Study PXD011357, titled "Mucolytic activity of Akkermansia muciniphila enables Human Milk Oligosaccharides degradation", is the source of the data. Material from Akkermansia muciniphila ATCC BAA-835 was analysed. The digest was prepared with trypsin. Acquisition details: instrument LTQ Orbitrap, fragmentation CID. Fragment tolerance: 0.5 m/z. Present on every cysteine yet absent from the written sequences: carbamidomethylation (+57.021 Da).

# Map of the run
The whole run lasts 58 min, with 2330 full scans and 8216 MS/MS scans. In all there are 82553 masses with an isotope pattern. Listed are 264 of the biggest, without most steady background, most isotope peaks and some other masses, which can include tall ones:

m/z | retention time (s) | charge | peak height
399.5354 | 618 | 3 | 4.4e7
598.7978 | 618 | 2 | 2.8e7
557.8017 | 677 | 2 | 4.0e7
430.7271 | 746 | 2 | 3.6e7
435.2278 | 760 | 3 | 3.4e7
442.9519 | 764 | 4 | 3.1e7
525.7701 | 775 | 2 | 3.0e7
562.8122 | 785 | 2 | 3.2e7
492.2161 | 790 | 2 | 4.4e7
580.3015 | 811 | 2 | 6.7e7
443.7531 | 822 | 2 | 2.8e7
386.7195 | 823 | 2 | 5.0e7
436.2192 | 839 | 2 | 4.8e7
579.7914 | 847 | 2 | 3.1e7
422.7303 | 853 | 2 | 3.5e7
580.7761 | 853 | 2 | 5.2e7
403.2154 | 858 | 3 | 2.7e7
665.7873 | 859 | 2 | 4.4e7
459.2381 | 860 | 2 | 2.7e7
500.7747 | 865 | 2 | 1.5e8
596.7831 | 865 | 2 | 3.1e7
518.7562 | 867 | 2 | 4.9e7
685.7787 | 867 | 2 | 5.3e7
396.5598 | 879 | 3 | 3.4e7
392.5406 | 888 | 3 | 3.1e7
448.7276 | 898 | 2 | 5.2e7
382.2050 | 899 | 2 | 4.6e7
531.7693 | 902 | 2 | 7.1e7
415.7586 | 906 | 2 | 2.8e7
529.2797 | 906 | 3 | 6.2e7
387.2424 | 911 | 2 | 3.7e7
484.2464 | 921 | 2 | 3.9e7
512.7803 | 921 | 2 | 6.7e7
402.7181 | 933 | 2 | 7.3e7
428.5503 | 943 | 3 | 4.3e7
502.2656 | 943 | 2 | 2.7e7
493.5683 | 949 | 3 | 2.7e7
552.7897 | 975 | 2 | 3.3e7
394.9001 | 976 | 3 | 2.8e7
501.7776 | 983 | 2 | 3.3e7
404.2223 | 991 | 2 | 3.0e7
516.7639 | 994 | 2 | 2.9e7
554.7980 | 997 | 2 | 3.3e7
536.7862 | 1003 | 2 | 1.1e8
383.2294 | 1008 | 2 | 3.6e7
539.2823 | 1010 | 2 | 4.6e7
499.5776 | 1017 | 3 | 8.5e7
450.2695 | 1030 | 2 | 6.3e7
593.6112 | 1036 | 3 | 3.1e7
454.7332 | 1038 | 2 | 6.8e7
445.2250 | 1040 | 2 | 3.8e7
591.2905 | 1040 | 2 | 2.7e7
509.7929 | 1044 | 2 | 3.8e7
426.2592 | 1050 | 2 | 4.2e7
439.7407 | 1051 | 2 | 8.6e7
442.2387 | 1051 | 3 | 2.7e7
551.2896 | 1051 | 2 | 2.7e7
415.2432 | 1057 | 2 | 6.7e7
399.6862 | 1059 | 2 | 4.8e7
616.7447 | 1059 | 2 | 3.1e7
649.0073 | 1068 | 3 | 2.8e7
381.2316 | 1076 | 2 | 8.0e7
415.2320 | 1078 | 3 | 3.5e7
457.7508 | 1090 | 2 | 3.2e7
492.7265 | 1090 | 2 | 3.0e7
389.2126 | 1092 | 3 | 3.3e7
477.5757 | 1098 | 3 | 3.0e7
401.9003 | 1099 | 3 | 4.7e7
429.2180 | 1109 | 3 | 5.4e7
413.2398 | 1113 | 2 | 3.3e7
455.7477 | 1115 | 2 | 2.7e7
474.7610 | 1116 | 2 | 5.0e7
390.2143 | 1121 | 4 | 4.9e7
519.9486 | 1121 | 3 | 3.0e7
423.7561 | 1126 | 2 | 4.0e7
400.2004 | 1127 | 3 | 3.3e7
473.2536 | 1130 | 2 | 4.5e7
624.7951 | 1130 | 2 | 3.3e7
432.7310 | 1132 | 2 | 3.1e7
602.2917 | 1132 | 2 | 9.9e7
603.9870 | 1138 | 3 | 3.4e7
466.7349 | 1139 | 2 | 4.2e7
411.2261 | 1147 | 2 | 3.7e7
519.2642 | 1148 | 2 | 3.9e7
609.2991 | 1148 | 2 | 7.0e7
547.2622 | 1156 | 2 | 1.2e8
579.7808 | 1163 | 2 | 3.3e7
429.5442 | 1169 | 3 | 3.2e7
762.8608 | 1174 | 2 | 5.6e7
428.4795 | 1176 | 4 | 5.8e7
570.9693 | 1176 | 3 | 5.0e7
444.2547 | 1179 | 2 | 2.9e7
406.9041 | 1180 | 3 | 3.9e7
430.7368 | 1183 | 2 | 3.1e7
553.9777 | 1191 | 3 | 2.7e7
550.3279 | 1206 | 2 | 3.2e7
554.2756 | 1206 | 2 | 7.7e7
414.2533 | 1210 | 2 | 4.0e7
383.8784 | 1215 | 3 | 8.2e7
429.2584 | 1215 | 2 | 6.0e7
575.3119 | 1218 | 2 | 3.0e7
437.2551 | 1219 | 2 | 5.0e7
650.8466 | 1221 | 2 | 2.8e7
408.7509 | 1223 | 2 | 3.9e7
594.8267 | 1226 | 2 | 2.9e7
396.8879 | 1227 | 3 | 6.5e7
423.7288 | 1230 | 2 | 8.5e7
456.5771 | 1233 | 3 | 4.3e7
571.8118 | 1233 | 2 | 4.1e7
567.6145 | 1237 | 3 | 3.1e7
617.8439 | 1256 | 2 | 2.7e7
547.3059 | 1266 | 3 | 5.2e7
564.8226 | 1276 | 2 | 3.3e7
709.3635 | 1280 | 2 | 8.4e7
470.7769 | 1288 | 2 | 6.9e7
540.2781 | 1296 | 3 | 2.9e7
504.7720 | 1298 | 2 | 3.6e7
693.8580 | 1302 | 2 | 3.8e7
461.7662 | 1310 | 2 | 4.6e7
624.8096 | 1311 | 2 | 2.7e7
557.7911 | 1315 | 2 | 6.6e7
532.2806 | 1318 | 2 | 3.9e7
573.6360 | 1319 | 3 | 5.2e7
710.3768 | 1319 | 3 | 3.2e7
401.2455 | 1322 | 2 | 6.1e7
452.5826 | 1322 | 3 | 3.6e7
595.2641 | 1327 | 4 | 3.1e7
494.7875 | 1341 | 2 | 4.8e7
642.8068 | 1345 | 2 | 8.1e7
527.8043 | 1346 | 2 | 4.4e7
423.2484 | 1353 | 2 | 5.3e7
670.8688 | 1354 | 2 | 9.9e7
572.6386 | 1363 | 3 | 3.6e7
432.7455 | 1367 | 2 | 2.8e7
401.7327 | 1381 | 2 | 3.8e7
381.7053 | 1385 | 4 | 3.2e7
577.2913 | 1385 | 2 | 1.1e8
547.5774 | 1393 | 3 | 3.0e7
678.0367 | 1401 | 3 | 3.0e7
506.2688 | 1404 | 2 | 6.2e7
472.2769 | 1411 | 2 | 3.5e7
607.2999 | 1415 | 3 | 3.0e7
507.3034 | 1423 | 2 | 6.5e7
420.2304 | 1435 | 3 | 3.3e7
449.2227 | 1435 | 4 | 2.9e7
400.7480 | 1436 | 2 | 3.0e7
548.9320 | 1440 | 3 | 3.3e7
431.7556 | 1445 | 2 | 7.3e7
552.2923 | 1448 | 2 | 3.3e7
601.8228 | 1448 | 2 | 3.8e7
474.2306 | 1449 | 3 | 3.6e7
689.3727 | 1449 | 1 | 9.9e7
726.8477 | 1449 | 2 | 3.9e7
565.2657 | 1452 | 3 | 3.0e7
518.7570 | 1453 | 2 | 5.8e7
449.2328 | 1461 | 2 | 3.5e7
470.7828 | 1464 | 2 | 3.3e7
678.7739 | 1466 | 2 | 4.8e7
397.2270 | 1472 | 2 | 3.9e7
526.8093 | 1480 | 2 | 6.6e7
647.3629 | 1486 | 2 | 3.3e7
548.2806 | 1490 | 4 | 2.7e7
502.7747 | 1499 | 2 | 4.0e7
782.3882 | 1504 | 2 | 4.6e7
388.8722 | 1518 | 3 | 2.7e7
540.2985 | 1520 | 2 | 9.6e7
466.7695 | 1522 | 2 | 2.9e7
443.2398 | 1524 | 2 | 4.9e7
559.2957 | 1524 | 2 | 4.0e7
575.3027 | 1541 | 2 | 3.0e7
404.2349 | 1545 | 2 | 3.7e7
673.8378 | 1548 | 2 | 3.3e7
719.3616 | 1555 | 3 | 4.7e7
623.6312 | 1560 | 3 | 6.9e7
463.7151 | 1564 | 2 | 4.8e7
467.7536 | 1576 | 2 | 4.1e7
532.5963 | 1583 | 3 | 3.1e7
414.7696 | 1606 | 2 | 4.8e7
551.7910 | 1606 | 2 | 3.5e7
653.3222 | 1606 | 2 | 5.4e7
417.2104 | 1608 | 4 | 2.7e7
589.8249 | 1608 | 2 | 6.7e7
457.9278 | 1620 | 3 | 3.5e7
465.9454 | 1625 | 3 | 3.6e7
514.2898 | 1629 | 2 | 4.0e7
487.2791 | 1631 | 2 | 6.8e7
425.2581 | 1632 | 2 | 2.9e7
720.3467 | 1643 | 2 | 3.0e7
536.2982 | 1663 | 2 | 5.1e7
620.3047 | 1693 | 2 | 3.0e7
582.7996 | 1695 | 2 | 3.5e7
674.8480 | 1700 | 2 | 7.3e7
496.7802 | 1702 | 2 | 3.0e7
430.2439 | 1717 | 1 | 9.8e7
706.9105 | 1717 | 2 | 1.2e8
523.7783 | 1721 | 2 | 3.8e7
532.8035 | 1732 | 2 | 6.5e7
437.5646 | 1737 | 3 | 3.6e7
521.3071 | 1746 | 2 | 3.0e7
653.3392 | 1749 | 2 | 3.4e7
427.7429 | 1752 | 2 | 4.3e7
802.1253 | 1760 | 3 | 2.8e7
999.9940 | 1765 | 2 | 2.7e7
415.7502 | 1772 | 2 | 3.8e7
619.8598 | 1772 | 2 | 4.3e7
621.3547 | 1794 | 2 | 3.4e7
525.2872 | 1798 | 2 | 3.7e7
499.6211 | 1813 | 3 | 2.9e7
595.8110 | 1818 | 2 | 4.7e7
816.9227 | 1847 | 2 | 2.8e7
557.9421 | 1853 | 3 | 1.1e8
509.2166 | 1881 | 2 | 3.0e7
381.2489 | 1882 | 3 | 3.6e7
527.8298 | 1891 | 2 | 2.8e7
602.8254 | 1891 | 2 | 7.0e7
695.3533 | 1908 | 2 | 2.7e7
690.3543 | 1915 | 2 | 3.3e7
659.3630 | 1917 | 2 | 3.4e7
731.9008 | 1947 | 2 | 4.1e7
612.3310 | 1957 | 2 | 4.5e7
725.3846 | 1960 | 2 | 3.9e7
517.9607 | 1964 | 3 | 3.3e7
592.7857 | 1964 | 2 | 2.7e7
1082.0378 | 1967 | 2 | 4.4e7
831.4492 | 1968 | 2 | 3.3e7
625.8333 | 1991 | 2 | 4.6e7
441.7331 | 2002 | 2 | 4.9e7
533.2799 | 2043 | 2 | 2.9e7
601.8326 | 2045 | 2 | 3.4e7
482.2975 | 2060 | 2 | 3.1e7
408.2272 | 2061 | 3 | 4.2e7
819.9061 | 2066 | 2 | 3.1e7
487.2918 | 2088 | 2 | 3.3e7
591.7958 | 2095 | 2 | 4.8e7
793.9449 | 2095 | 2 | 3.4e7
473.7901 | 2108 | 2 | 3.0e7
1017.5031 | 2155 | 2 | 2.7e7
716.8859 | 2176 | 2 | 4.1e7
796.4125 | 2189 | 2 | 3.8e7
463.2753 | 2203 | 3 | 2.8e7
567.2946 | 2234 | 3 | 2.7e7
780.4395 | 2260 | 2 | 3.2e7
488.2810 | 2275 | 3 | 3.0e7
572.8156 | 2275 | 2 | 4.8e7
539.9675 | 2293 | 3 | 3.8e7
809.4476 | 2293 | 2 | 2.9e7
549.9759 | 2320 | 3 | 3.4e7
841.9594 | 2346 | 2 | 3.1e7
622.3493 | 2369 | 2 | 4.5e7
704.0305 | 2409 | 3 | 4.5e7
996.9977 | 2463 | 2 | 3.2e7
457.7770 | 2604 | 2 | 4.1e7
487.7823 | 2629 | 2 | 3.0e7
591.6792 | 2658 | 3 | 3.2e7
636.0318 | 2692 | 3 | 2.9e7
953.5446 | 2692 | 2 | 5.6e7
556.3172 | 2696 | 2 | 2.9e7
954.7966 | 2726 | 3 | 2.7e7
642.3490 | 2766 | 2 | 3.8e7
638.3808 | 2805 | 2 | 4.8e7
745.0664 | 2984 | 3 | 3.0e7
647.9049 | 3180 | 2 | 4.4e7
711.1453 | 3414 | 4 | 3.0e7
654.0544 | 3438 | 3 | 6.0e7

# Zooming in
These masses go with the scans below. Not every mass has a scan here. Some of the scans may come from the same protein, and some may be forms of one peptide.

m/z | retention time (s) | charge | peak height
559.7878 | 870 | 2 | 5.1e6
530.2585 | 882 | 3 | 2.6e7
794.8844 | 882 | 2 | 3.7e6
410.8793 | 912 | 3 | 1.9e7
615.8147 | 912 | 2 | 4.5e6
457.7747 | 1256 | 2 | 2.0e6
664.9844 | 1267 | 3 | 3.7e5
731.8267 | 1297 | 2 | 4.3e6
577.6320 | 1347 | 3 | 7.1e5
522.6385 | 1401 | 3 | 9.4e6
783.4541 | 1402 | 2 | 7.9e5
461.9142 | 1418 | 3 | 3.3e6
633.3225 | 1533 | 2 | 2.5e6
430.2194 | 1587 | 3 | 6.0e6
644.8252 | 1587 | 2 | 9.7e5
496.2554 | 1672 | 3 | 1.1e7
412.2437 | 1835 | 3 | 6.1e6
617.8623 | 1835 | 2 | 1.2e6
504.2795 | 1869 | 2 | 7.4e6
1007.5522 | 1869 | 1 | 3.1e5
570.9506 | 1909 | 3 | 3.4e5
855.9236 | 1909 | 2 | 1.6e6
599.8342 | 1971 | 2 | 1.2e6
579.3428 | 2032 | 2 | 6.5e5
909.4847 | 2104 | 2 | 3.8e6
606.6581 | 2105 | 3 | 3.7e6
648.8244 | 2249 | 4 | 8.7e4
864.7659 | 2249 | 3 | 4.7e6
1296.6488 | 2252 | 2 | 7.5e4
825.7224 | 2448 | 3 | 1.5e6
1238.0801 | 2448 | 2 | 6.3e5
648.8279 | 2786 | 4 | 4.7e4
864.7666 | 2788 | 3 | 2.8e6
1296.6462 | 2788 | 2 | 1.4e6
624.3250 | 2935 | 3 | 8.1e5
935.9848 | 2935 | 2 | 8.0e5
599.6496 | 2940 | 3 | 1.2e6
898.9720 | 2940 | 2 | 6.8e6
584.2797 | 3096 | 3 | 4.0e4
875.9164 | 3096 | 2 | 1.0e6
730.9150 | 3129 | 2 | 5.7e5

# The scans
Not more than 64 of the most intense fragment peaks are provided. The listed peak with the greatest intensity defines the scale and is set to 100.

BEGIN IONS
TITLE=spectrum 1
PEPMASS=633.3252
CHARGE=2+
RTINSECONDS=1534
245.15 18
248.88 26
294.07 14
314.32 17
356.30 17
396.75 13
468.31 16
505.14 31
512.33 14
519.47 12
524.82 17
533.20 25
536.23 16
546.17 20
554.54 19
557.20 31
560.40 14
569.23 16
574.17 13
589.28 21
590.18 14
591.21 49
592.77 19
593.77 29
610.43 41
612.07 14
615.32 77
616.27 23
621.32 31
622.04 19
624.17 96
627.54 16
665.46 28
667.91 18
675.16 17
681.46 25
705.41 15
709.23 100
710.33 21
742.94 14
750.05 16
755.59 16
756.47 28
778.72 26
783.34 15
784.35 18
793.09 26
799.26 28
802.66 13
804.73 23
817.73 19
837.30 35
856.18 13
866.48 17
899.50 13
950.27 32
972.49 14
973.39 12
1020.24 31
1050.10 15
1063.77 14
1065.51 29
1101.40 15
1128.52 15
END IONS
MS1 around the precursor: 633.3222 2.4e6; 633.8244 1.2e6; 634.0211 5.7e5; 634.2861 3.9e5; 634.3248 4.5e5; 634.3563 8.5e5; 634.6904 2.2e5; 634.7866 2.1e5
ID: LSDLQVNSDFK [0.99]
Protein: Uncharacterized protein (Amuc_1828, B2UN35)
Ions assigned: y2 (294.07) | y9^2 (533.20) | b5 (557.20) | y5 (610.43) | prec-18^2 (624.17) | y6 (709.23) | y6+i (710.33) | y7 (837.30) | y8 (950.27) | b9 (972.49) | y9 (1065.51) | b10-18 (1101.40)

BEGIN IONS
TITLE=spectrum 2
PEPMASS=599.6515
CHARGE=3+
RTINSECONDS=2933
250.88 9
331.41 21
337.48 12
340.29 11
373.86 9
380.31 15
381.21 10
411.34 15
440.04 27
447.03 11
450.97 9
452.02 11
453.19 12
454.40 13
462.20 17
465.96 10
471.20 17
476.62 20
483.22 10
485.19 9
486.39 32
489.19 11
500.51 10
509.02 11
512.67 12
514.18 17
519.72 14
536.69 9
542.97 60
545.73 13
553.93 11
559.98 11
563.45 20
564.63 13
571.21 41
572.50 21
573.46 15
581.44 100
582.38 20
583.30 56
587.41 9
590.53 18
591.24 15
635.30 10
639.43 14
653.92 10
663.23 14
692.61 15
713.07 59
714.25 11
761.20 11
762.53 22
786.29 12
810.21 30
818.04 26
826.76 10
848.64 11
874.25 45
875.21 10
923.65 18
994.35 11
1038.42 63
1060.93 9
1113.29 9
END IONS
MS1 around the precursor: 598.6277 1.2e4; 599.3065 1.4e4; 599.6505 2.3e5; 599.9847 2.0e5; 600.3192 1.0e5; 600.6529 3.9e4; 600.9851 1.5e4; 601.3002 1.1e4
ID: LIDELEPLDWPESIK [0.99]
Protein: Leucine--tRNA ligase (leuS, B2UM29)
Ions assigned: y6^2 (380.31) | b4-18 or b8-18^2 (453.19) | b8^2 (462.20) | b4 (471.20) | b9^2 (519.72) | y9^2 (542.97) | b6 (713.07) | b6+i (714.25) | b7 (810.21) | y7 (874.25) | y7+i (875.21) | b9 (1038.42)

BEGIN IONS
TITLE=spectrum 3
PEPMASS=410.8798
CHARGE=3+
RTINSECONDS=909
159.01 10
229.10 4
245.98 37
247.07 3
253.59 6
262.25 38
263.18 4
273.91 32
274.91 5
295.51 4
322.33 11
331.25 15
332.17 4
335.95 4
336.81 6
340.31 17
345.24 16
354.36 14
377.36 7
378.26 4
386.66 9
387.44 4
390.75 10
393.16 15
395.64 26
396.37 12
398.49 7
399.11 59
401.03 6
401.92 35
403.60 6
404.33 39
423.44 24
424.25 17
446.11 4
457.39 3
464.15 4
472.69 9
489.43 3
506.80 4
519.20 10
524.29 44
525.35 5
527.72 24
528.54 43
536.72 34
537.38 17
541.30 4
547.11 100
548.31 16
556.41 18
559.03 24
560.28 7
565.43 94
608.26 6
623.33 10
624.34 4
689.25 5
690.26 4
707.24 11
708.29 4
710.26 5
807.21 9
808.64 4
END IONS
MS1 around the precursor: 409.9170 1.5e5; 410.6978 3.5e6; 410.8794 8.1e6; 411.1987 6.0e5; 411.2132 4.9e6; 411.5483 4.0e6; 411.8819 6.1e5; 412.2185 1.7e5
ID: TGQHPSVTTFR [0.99]
Protein: Leucine--tRNA ligase (leuS, B2UM29)
Ions assigned: b2 (159.01) | y2 (322.33) | b7-18^2 (345.24) | b7^2 (354.36) | y7^2 (404.33) | y3 (423.44) | y8^2 (472.69) | y4 (524.29) | y4+i (525.35) | y9^2 (536.72) | y10-18^2 (556.41) | y10^2 (565.43) | b6 (608.26) | y5 (623.33) | y5+i (624.34) | b7 (707.24) | b7+i (708.29) | b8 (808.64)

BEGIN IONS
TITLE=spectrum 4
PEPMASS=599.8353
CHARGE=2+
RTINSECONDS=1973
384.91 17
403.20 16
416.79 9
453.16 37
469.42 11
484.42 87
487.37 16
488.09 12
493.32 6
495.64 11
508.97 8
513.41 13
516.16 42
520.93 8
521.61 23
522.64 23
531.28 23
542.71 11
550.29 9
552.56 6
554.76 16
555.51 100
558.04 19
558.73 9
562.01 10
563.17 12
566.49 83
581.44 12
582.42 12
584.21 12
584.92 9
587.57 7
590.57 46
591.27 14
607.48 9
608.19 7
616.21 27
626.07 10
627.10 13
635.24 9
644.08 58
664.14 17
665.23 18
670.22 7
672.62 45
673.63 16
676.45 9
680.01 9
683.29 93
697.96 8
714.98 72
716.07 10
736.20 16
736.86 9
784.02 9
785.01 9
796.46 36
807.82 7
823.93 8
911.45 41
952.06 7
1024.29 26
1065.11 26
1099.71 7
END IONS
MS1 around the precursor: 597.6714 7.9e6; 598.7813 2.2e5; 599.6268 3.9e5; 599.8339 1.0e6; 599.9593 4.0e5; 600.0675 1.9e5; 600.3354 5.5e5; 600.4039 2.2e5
ID: VGMDLQAPVLR [0.99]
Protein: Uncharacterized protein (Amuc_1828, B2UN35)
Ions assigned: b4 (403.20) | y4 (484.42) | b5 (516.16) | y10^2 (550.29) | y5 (555.51) | prec-18^2 (590.57) | b6 (644.08) | y6 (683.29) | y7 (796.46) | y8 (911.45) | y10 (1099.71)

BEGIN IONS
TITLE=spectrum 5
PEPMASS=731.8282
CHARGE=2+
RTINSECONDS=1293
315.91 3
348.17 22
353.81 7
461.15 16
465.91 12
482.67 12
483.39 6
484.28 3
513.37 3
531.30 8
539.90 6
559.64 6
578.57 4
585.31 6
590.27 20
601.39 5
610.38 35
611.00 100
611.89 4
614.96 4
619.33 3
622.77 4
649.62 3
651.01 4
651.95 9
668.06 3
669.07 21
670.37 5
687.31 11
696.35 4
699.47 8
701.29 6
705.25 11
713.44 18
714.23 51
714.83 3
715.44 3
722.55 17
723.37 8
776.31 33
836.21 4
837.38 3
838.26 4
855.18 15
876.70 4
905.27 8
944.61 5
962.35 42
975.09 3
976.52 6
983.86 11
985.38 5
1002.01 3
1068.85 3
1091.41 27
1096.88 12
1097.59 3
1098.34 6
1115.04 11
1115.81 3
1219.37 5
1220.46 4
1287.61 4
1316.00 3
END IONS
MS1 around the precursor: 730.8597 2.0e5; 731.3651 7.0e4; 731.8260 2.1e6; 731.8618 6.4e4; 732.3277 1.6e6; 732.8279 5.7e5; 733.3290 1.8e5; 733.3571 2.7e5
ID: ENQEGEWEINSK [0.99]
Protein: Leucine--tRNA ligase (leuS, B2UM29)
Ions assigned: y3 (348.17) | y4 (461.15) | y5 (590.27) | y10^2 (610.38) | b6-18 (669.07) | b6 (687.31) | prec-18^2 (722.55) | y6 (776.31) | b7-18 (855.18) | y7 (905.27) | y8 (962.35) | y9 (1091.41) | b9-17 (1098.34)

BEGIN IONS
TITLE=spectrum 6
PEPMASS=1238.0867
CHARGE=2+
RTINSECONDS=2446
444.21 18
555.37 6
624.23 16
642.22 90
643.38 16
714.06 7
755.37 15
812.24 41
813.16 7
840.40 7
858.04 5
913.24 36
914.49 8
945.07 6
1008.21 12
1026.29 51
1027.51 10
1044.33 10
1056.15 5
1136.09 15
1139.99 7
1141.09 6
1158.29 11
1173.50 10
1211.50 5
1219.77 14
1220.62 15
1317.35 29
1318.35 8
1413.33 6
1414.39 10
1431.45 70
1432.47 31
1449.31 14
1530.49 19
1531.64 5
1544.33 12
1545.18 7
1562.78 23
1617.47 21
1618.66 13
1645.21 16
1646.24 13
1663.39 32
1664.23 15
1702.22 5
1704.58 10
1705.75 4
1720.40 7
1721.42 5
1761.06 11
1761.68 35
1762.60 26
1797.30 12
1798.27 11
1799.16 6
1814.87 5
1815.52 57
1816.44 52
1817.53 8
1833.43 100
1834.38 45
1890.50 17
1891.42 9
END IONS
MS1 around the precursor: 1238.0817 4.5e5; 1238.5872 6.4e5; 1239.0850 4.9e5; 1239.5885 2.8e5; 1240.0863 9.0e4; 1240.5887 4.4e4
ID: GFCGYEGSSVNSGFLTGLPTPEAK [0.99]
Protein: Leucine--tRNA ligase (leuS, B2UM29)
Ions assigned: y4 (444.21) | y6 (642.22) | y6+i (643.38) | b6 (714.06) | y7 (755.37) | y8 (812.24) | y8+i (813.16) | b8 (858.04) | y9 (913.24) | b9 (945.07) | y10-18 (1008.21) | y10 (1026.29) | b10 (1044.33) | y22^2 (1136.09) | b11-18 (1139.99) | b11 (1158.29) | y11 (1173.50) | y13 (1317.35) | y13+i (1318.35) | y14-18 (1413.33) | y14-17 (1414.39) | y14 (1431.45) | y14+i (1432.47) | b14 (1449.31) | y15 (1530.49) | y15+i (1531.64) | b15-18 (1544.33) | b15-18+i (1545.18) | y16 (1617.47) | y16+i (1618.66) | b16 (1663.39) | b16+i (1664.23) | y17 (1704.58) | y17+i (1705.75) | b17 (1720.40) | b17+i (1721.42) | y18 (1761.68) | y18+i (1762.60) | b18-18 (1815.52) | b18-18+i (1816.44) | b18 (1833.43) | b18+i (1834.38) | y19 (1890.50) | y19+i (1891.42)

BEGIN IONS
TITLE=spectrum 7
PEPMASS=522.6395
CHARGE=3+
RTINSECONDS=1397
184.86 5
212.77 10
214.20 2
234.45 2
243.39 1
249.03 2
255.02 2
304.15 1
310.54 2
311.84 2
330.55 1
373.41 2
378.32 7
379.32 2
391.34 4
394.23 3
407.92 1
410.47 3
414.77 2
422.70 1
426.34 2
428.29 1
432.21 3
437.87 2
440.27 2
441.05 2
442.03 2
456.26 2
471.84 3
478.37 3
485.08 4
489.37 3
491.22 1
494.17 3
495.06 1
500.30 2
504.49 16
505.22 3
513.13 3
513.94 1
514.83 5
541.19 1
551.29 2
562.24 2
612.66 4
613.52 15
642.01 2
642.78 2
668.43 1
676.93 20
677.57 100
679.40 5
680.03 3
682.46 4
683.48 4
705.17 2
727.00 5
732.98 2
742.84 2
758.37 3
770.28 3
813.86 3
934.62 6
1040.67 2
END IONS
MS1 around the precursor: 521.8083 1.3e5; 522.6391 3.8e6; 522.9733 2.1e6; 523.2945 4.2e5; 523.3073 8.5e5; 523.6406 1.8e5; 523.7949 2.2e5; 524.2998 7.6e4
ID: LVENAPEAGVLAVRK [0.98]
Protein: Leucine--tRNA ligase (leuS, B2UM29)
Ions assigned: y9^2 (471.84) | y13^2 (677.57) | y14^2 (727.00)

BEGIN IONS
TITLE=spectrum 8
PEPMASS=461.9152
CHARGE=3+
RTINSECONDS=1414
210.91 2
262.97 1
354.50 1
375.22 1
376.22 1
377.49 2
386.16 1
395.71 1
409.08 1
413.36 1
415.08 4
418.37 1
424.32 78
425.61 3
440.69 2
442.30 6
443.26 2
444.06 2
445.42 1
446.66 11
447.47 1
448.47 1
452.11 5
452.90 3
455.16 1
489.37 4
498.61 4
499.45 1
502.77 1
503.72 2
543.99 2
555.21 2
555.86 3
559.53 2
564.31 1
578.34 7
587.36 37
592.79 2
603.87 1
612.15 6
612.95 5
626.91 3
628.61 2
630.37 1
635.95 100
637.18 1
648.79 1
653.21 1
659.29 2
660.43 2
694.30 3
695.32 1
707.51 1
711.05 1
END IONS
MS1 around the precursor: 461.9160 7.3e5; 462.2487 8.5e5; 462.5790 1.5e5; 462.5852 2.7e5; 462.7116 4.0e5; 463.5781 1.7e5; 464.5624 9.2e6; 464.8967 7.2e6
ID: no peptide assigned

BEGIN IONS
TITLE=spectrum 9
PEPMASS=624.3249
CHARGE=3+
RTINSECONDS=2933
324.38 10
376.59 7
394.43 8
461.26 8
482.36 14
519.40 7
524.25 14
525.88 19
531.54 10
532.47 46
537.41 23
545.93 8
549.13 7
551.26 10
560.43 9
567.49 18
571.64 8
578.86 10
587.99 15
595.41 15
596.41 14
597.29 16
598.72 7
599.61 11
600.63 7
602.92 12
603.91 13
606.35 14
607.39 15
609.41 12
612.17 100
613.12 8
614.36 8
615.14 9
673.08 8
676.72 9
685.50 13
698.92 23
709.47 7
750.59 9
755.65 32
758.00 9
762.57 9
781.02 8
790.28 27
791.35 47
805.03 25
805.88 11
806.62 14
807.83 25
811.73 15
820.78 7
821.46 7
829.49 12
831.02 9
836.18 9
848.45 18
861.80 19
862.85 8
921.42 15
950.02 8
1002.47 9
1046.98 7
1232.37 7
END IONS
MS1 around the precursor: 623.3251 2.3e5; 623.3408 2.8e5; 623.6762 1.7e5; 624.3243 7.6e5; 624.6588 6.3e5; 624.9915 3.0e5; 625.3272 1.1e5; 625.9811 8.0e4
ID: VLFDLGYLSTNEPFQK [0.99]
Protein: Leucine--tRNA ligase (leuS, B2UM29)
Ions assigned: b8^2 (461.26) | y4 (519.40) | y9^2 (532.47) | b11^2 (612.17) | b12^2 (676.72) | y12^2 (698.92) | y6 (762.57) | b8 (921.42)

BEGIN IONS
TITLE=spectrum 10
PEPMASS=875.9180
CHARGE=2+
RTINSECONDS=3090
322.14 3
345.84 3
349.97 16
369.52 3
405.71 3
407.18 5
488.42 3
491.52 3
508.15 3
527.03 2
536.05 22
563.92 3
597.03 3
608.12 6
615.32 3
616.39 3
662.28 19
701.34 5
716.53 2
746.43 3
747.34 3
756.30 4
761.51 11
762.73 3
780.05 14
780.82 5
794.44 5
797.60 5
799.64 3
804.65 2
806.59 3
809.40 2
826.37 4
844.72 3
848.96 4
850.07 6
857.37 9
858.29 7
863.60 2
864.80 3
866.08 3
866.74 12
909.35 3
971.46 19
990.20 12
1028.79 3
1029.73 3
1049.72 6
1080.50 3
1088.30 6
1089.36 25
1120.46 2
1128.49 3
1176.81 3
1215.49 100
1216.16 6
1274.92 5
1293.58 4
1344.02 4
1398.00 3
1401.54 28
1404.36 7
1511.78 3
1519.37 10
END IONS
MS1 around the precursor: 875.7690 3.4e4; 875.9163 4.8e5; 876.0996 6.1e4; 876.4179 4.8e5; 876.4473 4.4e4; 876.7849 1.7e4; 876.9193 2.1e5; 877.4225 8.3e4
ID: YWGEPFPIVWEDGR [0.99]
Protein: Leucine--tRNA ligase (leuS, B2UM29)
Ions assigned: a2 (322.14) | b2 (349.97) | b3 (407.18) | a4 (508.15) | b4 (536.05) | y10^2 (608.12) | y5 (662.28) | y12^2 (701.34) | y6 (761.51) | b6 (780.05) | y13^2 (794.44) | y7-17 (857.37) | prec-18^2 (866.74) | y8 (971.46) | b8 (990.20) | b9 (1089.36) | y10 (1215.49) | y12 (1401.54) | b11 (1404.36) | b12 (1519.37)

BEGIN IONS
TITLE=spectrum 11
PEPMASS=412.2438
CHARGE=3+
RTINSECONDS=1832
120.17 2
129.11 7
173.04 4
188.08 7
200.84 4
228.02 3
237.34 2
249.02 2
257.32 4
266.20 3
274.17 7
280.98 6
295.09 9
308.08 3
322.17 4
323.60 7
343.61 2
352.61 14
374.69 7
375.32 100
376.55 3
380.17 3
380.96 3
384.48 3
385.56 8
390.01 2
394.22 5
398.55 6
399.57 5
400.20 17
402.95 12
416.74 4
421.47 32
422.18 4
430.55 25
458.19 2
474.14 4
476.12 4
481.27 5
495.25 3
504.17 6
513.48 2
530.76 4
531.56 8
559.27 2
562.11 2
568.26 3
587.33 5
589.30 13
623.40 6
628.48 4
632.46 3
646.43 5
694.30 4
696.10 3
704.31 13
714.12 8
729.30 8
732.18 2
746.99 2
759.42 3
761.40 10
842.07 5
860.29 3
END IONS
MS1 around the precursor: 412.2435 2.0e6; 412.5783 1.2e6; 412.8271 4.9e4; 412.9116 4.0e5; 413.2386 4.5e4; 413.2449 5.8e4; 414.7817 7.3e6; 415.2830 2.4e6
ID: VKTFLDGVTVR [0.99]
Protein: Leucine--tRNA ligase (leuS, B2UM29)
Ions assigned: imm(F) (120.17) | b2 (228.02) | y5^2 (266.20) | y2 (274.17) | b5^2 (295.09) | b6^2 (352.61) | y3 (375.32) | b8^2 (430.55) | y4 (474.14) | b5 (589.30) | y6 (646.43) | b6 (704.31) | y7 (759.42) | b7 (761.40)

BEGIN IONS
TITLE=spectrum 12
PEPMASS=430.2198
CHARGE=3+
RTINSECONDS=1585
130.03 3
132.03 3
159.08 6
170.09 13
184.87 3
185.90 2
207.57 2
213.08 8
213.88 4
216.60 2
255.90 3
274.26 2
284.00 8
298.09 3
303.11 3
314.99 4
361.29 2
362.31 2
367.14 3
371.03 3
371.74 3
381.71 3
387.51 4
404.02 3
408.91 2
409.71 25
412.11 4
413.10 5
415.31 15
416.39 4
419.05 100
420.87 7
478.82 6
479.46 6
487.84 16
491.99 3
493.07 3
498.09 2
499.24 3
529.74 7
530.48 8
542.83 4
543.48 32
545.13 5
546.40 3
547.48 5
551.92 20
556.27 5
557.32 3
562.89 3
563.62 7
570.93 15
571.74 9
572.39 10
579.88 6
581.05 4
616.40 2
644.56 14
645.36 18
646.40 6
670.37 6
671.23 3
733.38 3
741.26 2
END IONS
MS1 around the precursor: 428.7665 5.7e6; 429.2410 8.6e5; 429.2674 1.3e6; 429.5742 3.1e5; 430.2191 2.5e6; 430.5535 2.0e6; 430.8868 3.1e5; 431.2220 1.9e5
ID: WQQIWDERK [0.99]
Protein: Leucine--tRNA ligase (leuS, B2UM29)
Ions assigned: y7^2 (487.84) | y8^2 (551.92) | b4 (556.27) | y5 (733.38)

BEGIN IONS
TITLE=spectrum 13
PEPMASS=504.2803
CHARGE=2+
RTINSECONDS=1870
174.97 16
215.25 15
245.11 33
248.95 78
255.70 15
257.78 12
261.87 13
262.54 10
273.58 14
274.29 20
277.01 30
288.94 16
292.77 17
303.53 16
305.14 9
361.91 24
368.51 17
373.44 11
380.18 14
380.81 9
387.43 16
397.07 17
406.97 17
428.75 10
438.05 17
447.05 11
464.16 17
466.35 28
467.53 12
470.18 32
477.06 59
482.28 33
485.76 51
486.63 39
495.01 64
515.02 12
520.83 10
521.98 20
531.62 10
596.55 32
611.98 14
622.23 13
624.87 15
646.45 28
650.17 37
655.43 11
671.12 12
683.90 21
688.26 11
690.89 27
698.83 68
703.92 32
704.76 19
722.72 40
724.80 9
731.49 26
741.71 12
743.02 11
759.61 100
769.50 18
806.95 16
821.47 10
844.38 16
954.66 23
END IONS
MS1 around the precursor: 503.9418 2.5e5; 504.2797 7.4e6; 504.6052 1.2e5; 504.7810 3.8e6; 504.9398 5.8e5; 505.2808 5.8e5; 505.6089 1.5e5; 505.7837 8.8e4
Relative to scan 11, this peptide measures about 227.16 Da lighter. Recurring here: scan 11's y2, y6 and y7. Shifted by that mass: that scan's b6 to 477.06 (b4 here).
ID: TFLDGVTVR [0.90]
Protein: Leucine--tRNA ligase (leuS, B2UM29)
Ions assigned: y1 (174.97) | b2 (248.95) | y2 (274.29) | y7^2 (380.18) | b4 (477.06) | prec-18^2 (495.01) | y6 (646.45) | y7 (759.61)

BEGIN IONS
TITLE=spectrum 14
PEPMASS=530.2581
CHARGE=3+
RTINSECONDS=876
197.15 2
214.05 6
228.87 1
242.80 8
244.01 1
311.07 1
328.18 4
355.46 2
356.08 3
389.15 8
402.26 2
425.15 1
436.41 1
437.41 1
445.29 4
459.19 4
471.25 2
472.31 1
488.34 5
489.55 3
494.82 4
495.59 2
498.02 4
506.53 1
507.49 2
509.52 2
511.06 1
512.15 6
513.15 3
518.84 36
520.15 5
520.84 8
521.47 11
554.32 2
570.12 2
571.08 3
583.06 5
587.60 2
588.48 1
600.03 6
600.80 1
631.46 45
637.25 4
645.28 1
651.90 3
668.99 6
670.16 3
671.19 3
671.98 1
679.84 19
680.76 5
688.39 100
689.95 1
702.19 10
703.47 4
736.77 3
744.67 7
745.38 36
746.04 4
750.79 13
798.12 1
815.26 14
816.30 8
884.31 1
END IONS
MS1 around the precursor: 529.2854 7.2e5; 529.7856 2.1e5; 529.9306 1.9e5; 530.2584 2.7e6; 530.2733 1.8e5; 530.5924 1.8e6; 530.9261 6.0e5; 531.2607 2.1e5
ID: VNNPGEEGFDASKPK [0.99]
Protein: Leucine--tRNA ligase (leuS, B2UM29)
Ions assigned: b2 (214.05) | b3 (328.18) | y11^3 (389.15) | b10-18^2 (521.47) | y12^2 (631.46) | y13^2 (688.39) | y14^2 (745.38)

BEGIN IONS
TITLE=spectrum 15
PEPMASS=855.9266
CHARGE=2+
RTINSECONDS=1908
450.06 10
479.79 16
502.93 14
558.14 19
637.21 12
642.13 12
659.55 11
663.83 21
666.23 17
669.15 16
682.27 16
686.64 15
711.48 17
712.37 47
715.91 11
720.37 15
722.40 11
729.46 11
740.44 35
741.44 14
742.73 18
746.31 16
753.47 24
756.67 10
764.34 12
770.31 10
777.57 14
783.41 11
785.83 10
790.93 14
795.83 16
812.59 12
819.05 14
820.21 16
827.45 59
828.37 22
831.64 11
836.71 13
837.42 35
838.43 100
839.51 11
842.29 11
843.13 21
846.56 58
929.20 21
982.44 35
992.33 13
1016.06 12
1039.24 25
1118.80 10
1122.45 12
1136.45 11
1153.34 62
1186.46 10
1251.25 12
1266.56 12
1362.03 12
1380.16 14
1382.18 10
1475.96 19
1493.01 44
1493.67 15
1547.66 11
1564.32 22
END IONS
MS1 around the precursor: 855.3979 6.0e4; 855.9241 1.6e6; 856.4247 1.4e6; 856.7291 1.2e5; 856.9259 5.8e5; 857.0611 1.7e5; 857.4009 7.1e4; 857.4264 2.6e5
ID: VTEDINGMSFNTAIAK [0.99]
Protein: Leucine--tRNA ligase (leuS, B2UM29)
Ions assigned: y5 (502.93) | b5 (558.14) | y7-18 (746.31) | y7 (764.34) | b8-18 (842.29) | b8-17 (843.13) | prec-18^2 (846.56) | b9-18 (929.20) | y9 (982.44) | y10 (1039.24) | y11-17 (1136.45) | y11 (1153.34) | y12 (1266.56)

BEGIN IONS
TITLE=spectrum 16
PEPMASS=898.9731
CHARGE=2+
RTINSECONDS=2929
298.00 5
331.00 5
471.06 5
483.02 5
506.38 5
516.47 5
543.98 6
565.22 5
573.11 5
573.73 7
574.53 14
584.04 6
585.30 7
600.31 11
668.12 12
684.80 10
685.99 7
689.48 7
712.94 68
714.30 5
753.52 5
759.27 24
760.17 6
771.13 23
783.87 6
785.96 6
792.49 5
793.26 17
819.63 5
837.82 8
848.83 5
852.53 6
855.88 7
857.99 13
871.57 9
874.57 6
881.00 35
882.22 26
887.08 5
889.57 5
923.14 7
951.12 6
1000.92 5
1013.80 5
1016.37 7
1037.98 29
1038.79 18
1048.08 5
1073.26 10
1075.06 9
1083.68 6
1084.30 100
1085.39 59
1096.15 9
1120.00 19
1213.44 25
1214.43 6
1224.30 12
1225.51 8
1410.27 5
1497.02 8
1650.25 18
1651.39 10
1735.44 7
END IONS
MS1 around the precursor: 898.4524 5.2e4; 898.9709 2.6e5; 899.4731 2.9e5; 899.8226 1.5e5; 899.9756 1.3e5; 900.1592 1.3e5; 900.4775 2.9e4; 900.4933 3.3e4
ID: LIDELEPLDWPESIK [0.99]
Protein: Leucine--tRNA ligase (leuS, B2UM29)
Ions assigned: b4 (471.06) | y5 (573.11) | b5 (584.04) | b6 (712.94) | y6 (759.27) | y6+i (760.17) | y13^2 (785.96) | b8 (923.14) | y9 (1084.30) | y9+i (1085.39) | y10 (1213.44) | y10+i (1214.43) | b10 (1224.30)

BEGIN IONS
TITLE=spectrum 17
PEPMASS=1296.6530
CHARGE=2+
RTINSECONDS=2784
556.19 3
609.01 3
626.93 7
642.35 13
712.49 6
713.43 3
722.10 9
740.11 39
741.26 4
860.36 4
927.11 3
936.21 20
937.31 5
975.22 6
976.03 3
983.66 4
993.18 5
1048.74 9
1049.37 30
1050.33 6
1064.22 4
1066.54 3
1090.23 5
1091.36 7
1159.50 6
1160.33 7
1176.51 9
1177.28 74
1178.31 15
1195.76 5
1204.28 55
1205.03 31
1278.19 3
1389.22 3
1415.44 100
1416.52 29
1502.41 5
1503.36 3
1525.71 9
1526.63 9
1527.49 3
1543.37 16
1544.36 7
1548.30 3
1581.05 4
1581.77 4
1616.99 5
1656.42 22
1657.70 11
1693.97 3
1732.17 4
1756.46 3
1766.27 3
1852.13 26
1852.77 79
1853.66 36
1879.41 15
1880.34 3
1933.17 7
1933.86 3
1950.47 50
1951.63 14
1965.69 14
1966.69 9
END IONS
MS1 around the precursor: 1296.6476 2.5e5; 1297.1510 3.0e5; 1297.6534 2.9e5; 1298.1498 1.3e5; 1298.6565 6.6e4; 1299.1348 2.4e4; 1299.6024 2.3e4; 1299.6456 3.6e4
ID: ALPESELPVLQPDLDDFAPTGDPR [0.99]
Protein: Leucine--tRNA ligase (leuS, B2UM29)
Ions assigned: b6-18 (609.01) | b6 (626.93) | y6 (642.35) | b7-18 (722.10) | b7 (740.11) | b7+i (741.26) | y8 (860.36) | b9 (936.21) | b9+i (937.31) | y9 (975.22) | y9+i (976.03) | b10 (1049.37) | b10+i (1050.33) | y10 (1090.23) | y20^2 (1091.36) | b11-18 (1159.50) | b11-17 (1160.33) | b11 (1177.28) | b11+i (1178.31) | y22^2 (1204.28) | y13 (1415.44) | y13+i (1416.52) | b14 (1502.41) | b14+i (1503.36) | y14 (1543.37) | y14+i (1544.36) | y15 (1656.42) | y17 (1852.77) | y17+i (1853.66) | b18-17 (1933.86) | b18 (1950.47) | b18+i (1951.63) | y18 (1965.69) | y18+i (1966.69)

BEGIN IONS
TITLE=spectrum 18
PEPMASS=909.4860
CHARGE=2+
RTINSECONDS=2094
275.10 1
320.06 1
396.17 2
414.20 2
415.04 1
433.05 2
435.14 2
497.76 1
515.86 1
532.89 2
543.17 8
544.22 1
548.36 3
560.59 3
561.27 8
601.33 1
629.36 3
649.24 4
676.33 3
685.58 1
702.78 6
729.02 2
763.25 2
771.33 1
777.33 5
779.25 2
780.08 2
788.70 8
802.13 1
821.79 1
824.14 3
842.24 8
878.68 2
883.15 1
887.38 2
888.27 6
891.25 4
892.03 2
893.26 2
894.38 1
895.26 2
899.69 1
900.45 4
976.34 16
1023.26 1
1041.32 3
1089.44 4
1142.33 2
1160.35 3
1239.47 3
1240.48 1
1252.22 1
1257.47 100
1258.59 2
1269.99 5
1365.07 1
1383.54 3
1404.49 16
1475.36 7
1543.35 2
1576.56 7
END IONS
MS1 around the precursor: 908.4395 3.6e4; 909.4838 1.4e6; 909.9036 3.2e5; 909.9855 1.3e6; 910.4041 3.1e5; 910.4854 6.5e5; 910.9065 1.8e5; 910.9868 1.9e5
ID: LQTAFPALAQTQLCQK [0.99]
Protein: Leucine--tRNA ligase (leuS, B2UM29)
Ions assigned: b4-18 (396.17) | b5-18 (543.17) | b5 (561.27) | y11^2 (629.36) | y5 (676.33) | y12^2 (702.78) | y6 (777.33) | y14^2 (788.70) | b8-18 (824.14) | b8 (842.24) | y7-18 (887.38) | y7-17 (888.27) | prec-18^2 (900.45) | y8 (976.34) | b10 (1041.32) | y9 (1089.44) | y10 (1160.35) | y11-18 (1239.47) | y11 (1257.47) | y11+i (1258.59) | b13 (1383.54) | y12 (1404.49) | y14 (1576.56)

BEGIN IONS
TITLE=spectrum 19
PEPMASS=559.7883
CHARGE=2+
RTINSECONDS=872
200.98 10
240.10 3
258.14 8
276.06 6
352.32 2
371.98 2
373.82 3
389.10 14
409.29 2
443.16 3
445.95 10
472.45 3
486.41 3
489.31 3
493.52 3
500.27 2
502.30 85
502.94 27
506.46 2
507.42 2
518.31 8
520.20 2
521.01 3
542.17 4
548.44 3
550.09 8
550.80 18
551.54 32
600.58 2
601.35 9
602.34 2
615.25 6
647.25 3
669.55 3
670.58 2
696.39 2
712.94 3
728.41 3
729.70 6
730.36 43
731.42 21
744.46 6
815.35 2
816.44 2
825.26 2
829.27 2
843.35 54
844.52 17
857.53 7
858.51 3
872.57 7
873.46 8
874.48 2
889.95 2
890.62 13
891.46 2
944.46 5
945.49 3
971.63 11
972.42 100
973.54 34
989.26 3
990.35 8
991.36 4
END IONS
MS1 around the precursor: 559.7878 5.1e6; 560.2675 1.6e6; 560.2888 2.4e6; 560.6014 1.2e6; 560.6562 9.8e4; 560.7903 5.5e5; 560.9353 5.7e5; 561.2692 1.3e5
ID: DISREELEK [0.99]
Protein: Leucine--tRNA ligase (leuS, B2UM29)
Ions assigned: a2 (200.98) | y2-18 (258.14) | y2 (276.06) | y3 (389.10) | y7^2 (445.95) | y4-18 (500.27) | y8^2 (502.30) | y4 (518.31) | prec-18^2 (550.80) | b5 (601.35) | b5+i (602.34) | y5 (647.25) | b6 (730.36) | b6+i (731.42) | b7 (843.35) | b7+i (844.52) | y7-18 (872.57) | y7-17 (873.46) | y7-17+i (874.48) | y7 (890.62) | y7+i (891.46) | b8 (972.42) | b8+i (973.54)

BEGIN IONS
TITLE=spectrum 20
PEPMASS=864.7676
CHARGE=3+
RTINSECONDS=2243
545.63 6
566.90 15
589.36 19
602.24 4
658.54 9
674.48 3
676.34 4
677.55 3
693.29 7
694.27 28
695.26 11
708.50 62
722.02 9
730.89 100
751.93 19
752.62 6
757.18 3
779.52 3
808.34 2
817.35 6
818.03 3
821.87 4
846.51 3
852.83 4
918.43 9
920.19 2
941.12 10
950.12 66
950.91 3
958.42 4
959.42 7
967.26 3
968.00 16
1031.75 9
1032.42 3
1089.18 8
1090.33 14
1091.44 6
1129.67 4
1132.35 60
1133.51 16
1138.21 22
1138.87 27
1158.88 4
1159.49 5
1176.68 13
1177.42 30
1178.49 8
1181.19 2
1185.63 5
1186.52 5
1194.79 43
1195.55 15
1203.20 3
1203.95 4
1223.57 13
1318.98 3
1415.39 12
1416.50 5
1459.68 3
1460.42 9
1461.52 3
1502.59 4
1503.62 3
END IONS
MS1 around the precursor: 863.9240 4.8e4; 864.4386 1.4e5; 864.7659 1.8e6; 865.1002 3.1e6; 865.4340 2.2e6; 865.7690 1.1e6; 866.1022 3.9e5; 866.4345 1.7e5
ID: TVNGHAIPPAMSPDAPDYVQNVLGK with an M+1 precursor [0.90]
Protein: Pyruvate flavodoxin/ferredoxin oxidoreductase domain protein (Amuc_0799, B2UQ98)
Ions assigned: y10^2 (566.90) | y11^2 (602.24) | b7 (693.29) | y13^2 (708.50) | y14^2 (751.93) | y7 (757.18) | y15^2 (817.35) | y16^2 (852.83) | y8 (920.19) | y18^2 (950.12) | b10 (958.42) | b19^2 (967.26) | b20^2 (1031.75) | y10 (1132.35) | y10+i (1133.51) | b22^2 (1138.21) | y22^2 (1138.87) | b23^2 (1194.79) | b24^2 (1223.57) | y13 (1415.39) | y13+i (1416.50) | b15 (1459.68) | y14 (1502.59) | y14+i (1503.62)

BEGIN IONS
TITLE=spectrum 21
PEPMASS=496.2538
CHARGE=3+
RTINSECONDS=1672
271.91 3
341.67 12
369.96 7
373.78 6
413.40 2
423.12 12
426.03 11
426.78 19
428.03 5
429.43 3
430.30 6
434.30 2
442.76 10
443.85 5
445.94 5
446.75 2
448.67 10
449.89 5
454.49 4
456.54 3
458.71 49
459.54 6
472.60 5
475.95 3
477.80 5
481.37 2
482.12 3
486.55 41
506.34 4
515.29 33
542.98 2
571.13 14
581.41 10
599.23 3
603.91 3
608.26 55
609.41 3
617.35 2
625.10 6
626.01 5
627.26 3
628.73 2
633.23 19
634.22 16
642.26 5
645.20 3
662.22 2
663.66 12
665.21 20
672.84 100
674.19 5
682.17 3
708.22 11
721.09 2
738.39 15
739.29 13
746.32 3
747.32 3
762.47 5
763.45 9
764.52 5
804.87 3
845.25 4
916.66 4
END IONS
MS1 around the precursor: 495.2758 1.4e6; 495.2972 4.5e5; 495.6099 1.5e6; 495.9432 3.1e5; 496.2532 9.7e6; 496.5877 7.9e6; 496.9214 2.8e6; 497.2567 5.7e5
ID: AAEWIAYTPTAHR [0.99]
Protein: Leucine--tRNA ligase (leuS, B2UM29)
Ions assigned: y6^2 (341.67) | y7^2 (423.12) | y8^2 (458.71) | y9^2 (515.29) | b5 (571.13) | y5 (581.41) | y10^2 (608.26) | b6 (642.26) | y11^2 (672.84) | y12^2 (708.22)

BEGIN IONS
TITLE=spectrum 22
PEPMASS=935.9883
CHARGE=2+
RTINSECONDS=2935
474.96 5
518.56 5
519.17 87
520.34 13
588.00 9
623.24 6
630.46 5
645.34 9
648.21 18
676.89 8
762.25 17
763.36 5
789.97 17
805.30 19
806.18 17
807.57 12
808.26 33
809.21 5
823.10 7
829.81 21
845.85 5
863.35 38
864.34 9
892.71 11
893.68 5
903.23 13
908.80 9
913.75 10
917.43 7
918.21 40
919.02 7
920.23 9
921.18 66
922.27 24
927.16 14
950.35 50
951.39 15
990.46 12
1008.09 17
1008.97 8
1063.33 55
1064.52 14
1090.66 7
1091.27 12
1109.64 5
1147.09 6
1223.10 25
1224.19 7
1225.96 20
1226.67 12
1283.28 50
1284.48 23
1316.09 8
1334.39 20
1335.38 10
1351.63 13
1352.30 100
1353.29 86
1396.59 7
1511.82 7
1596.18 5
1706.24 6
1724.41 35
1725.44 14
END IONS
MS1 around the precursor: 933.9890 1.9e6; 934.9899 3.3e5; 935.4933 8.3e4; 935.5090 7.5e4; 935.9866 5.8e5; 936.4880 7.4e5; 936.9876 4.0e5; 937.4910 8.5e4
The same neutral mass as scan 9, at another charge and at about the same time. Shared peaks include that scan's b8, y4 and y6.
ID: VLFDLGYLSTNEPFQK [0.99]
Protein: Leucine--tRNA ligase (leuS, B2UM29)
Ions assigned: b4 (474.96) | y4 (519.17) | y4+i (520.34) | b5 (588.00) | b6 (645.34) | y5 (648.21) | y6 (762.25) | y6+i (763.36) | b7 (808.26) | b7+i (809.21) | y14^2 (829.81) | y7 (863.35) | y7+i (864.34) | b8-18 (903.23) | b8 (921.18) | b8+i (922.27) | y8 (950.35) | y8+i (951.39) | b9-18 (990.46) | y9 (1063.33) | y9+i (1064.52) | b10-18 (1091.27) | b10 (1109.64) | y10 (1226.67) | y11 (1283.28) | y11+i (1284.48) | b12-18 (1334.39) | b12-18+i (1335.38) | b12 (1352.30) | b12+i (1353.29) | y12 (1396.59) | b15 (1724.41) | b15+i (1725.44)

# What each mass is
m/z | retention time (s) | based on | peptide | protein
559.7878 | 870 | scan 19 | DISREELEK | leuS
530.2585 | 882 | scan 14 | VNNPGEEGFDASKPK | leuS
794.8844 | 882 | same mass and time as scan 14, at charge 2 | VNNPGEEGFDASKPK | leuS
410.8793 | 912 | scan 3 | TGQHPSVTTFR | leuS
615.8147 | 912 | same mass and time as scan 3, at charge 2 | TGQHPSVTTFR | leuS
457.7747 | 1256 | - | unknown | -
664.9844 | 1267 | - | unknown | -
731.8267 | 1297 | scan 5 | ENQEGEWEINSK | leuS
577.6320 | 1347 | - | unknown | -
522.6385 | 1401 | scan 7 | LVENAPEAGVLAVRK | leuS
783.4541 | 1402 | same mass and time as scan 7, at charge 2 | LVENAPEAGVLAVRK | leuS
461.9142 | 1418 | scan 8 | unknown | -
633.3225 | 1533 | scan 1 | LSDLQVNSDFK | Uncharacterized protein (B2UN35)
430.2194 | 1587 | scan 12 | WQQIWDERK | leuS
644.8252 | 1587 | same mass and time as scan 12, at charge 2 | WQQIWDERK | leuS
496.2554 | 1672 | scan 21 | AAEWIAYTPTAHR | leuS
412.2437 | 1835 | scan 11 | VKTFLDGVTVR | leuS
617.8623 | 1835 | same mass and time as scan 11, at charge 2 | VKTFLDGVTVR | leuS
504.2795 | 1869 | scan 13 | TFLDGVTVR | leuS
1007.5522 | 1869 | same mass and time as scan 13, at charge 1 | TFLDGVTVR | leuS
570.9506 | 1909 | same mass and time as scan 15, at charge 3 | VTEDINGMSFNTAIAK | leuS
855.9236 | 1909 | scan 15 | VTEDINGMSFNTAIAK | leuS
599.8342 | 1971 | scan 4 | VGMDLQAPVLR | Uncharacterized protein (B2UN35)
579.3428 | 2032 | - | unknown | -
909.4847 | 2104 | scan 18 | LQTAFPALAQTQLCQK | leuS
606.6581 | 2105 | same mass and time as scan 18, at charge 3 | LQTAFPALAQTQLCQK | leuS
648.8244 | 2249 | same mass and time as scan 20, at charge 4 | TVNGHAIPPAMSPDAPDYVQNVLGK with an M+1 precursor | Pyruvate flavodoxin/ferredoxin oxidoreductase domain protein (B2UQ98)
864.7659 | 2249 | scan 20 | TVNGHAIPPAMSPDAPDYVQNVLGK with an M+1 precursor | Pyruvate flavodoxin/ferredoxin oxidoreductase domain protein (B2UQ98)
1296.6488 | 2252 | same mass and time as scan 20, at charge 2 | TVNGHAIPPAMSPDAPDYVQNVLGK with an M+1 precursor | Pyruvate flavodoxin/ferredoxin oxidoreductase domain protein (B2UQ98)
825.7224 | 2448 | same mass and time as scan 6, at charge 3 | GFCGYEGSSVNSGFLTGLPTPEAK | leuS
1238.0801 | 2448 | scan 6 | GFCGYEGSSVNSGFLTGLPTPEAK | leuS
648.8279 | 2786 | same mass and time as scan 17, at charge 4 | ALPESELPVLQPDLDDFAPTGDPR | leuS
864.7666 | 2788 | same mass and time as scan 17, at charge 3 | ALPESELPVLQPDLDDFAPTGDPR | leuS
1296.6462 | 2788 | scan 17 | ALPESELPVLQPDLDDFAPTGDPR | leuS
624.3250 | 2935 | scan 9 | VLFDLGYLSTNEPFQK | leuS
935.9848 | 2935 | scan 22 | VLFDLGYLSTNEPFQK | leuS
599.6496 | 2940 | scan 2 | LIDELEPLDWPESIK | leuS
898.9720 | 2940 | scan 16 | LIDELEPLDWPESIK | leuS
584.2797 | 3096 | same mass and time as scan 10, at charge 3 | YWGEPFPIVWEDGR | leuS
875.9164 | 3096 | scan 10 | YWGEPFPIVWEDGR | leuS
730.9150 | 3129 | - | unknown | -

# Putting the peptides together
- Scans 1 and 4: 2 peptides of Uncharacterized protein (Amuc_1828, B2UN35). These scans cover residues 225-235 and 986-996 of its 1053 residues.
- Scans 2, 3, 5, 6, 7, 9, 10, 11, 12, 13, 14, 15, 16, 17, 18, 19, 21 and 22: 16 peptides of Leucine--tRNA ligase (leuS, B2UM29). These scans cover residues 17-25, 29-43, 103-113, 238-252, 406-429, 460-473, 476-499, 505-517, 586-601, 676-702, 711-726, 767-782, 816-824 and 832-842 of its 857 residues.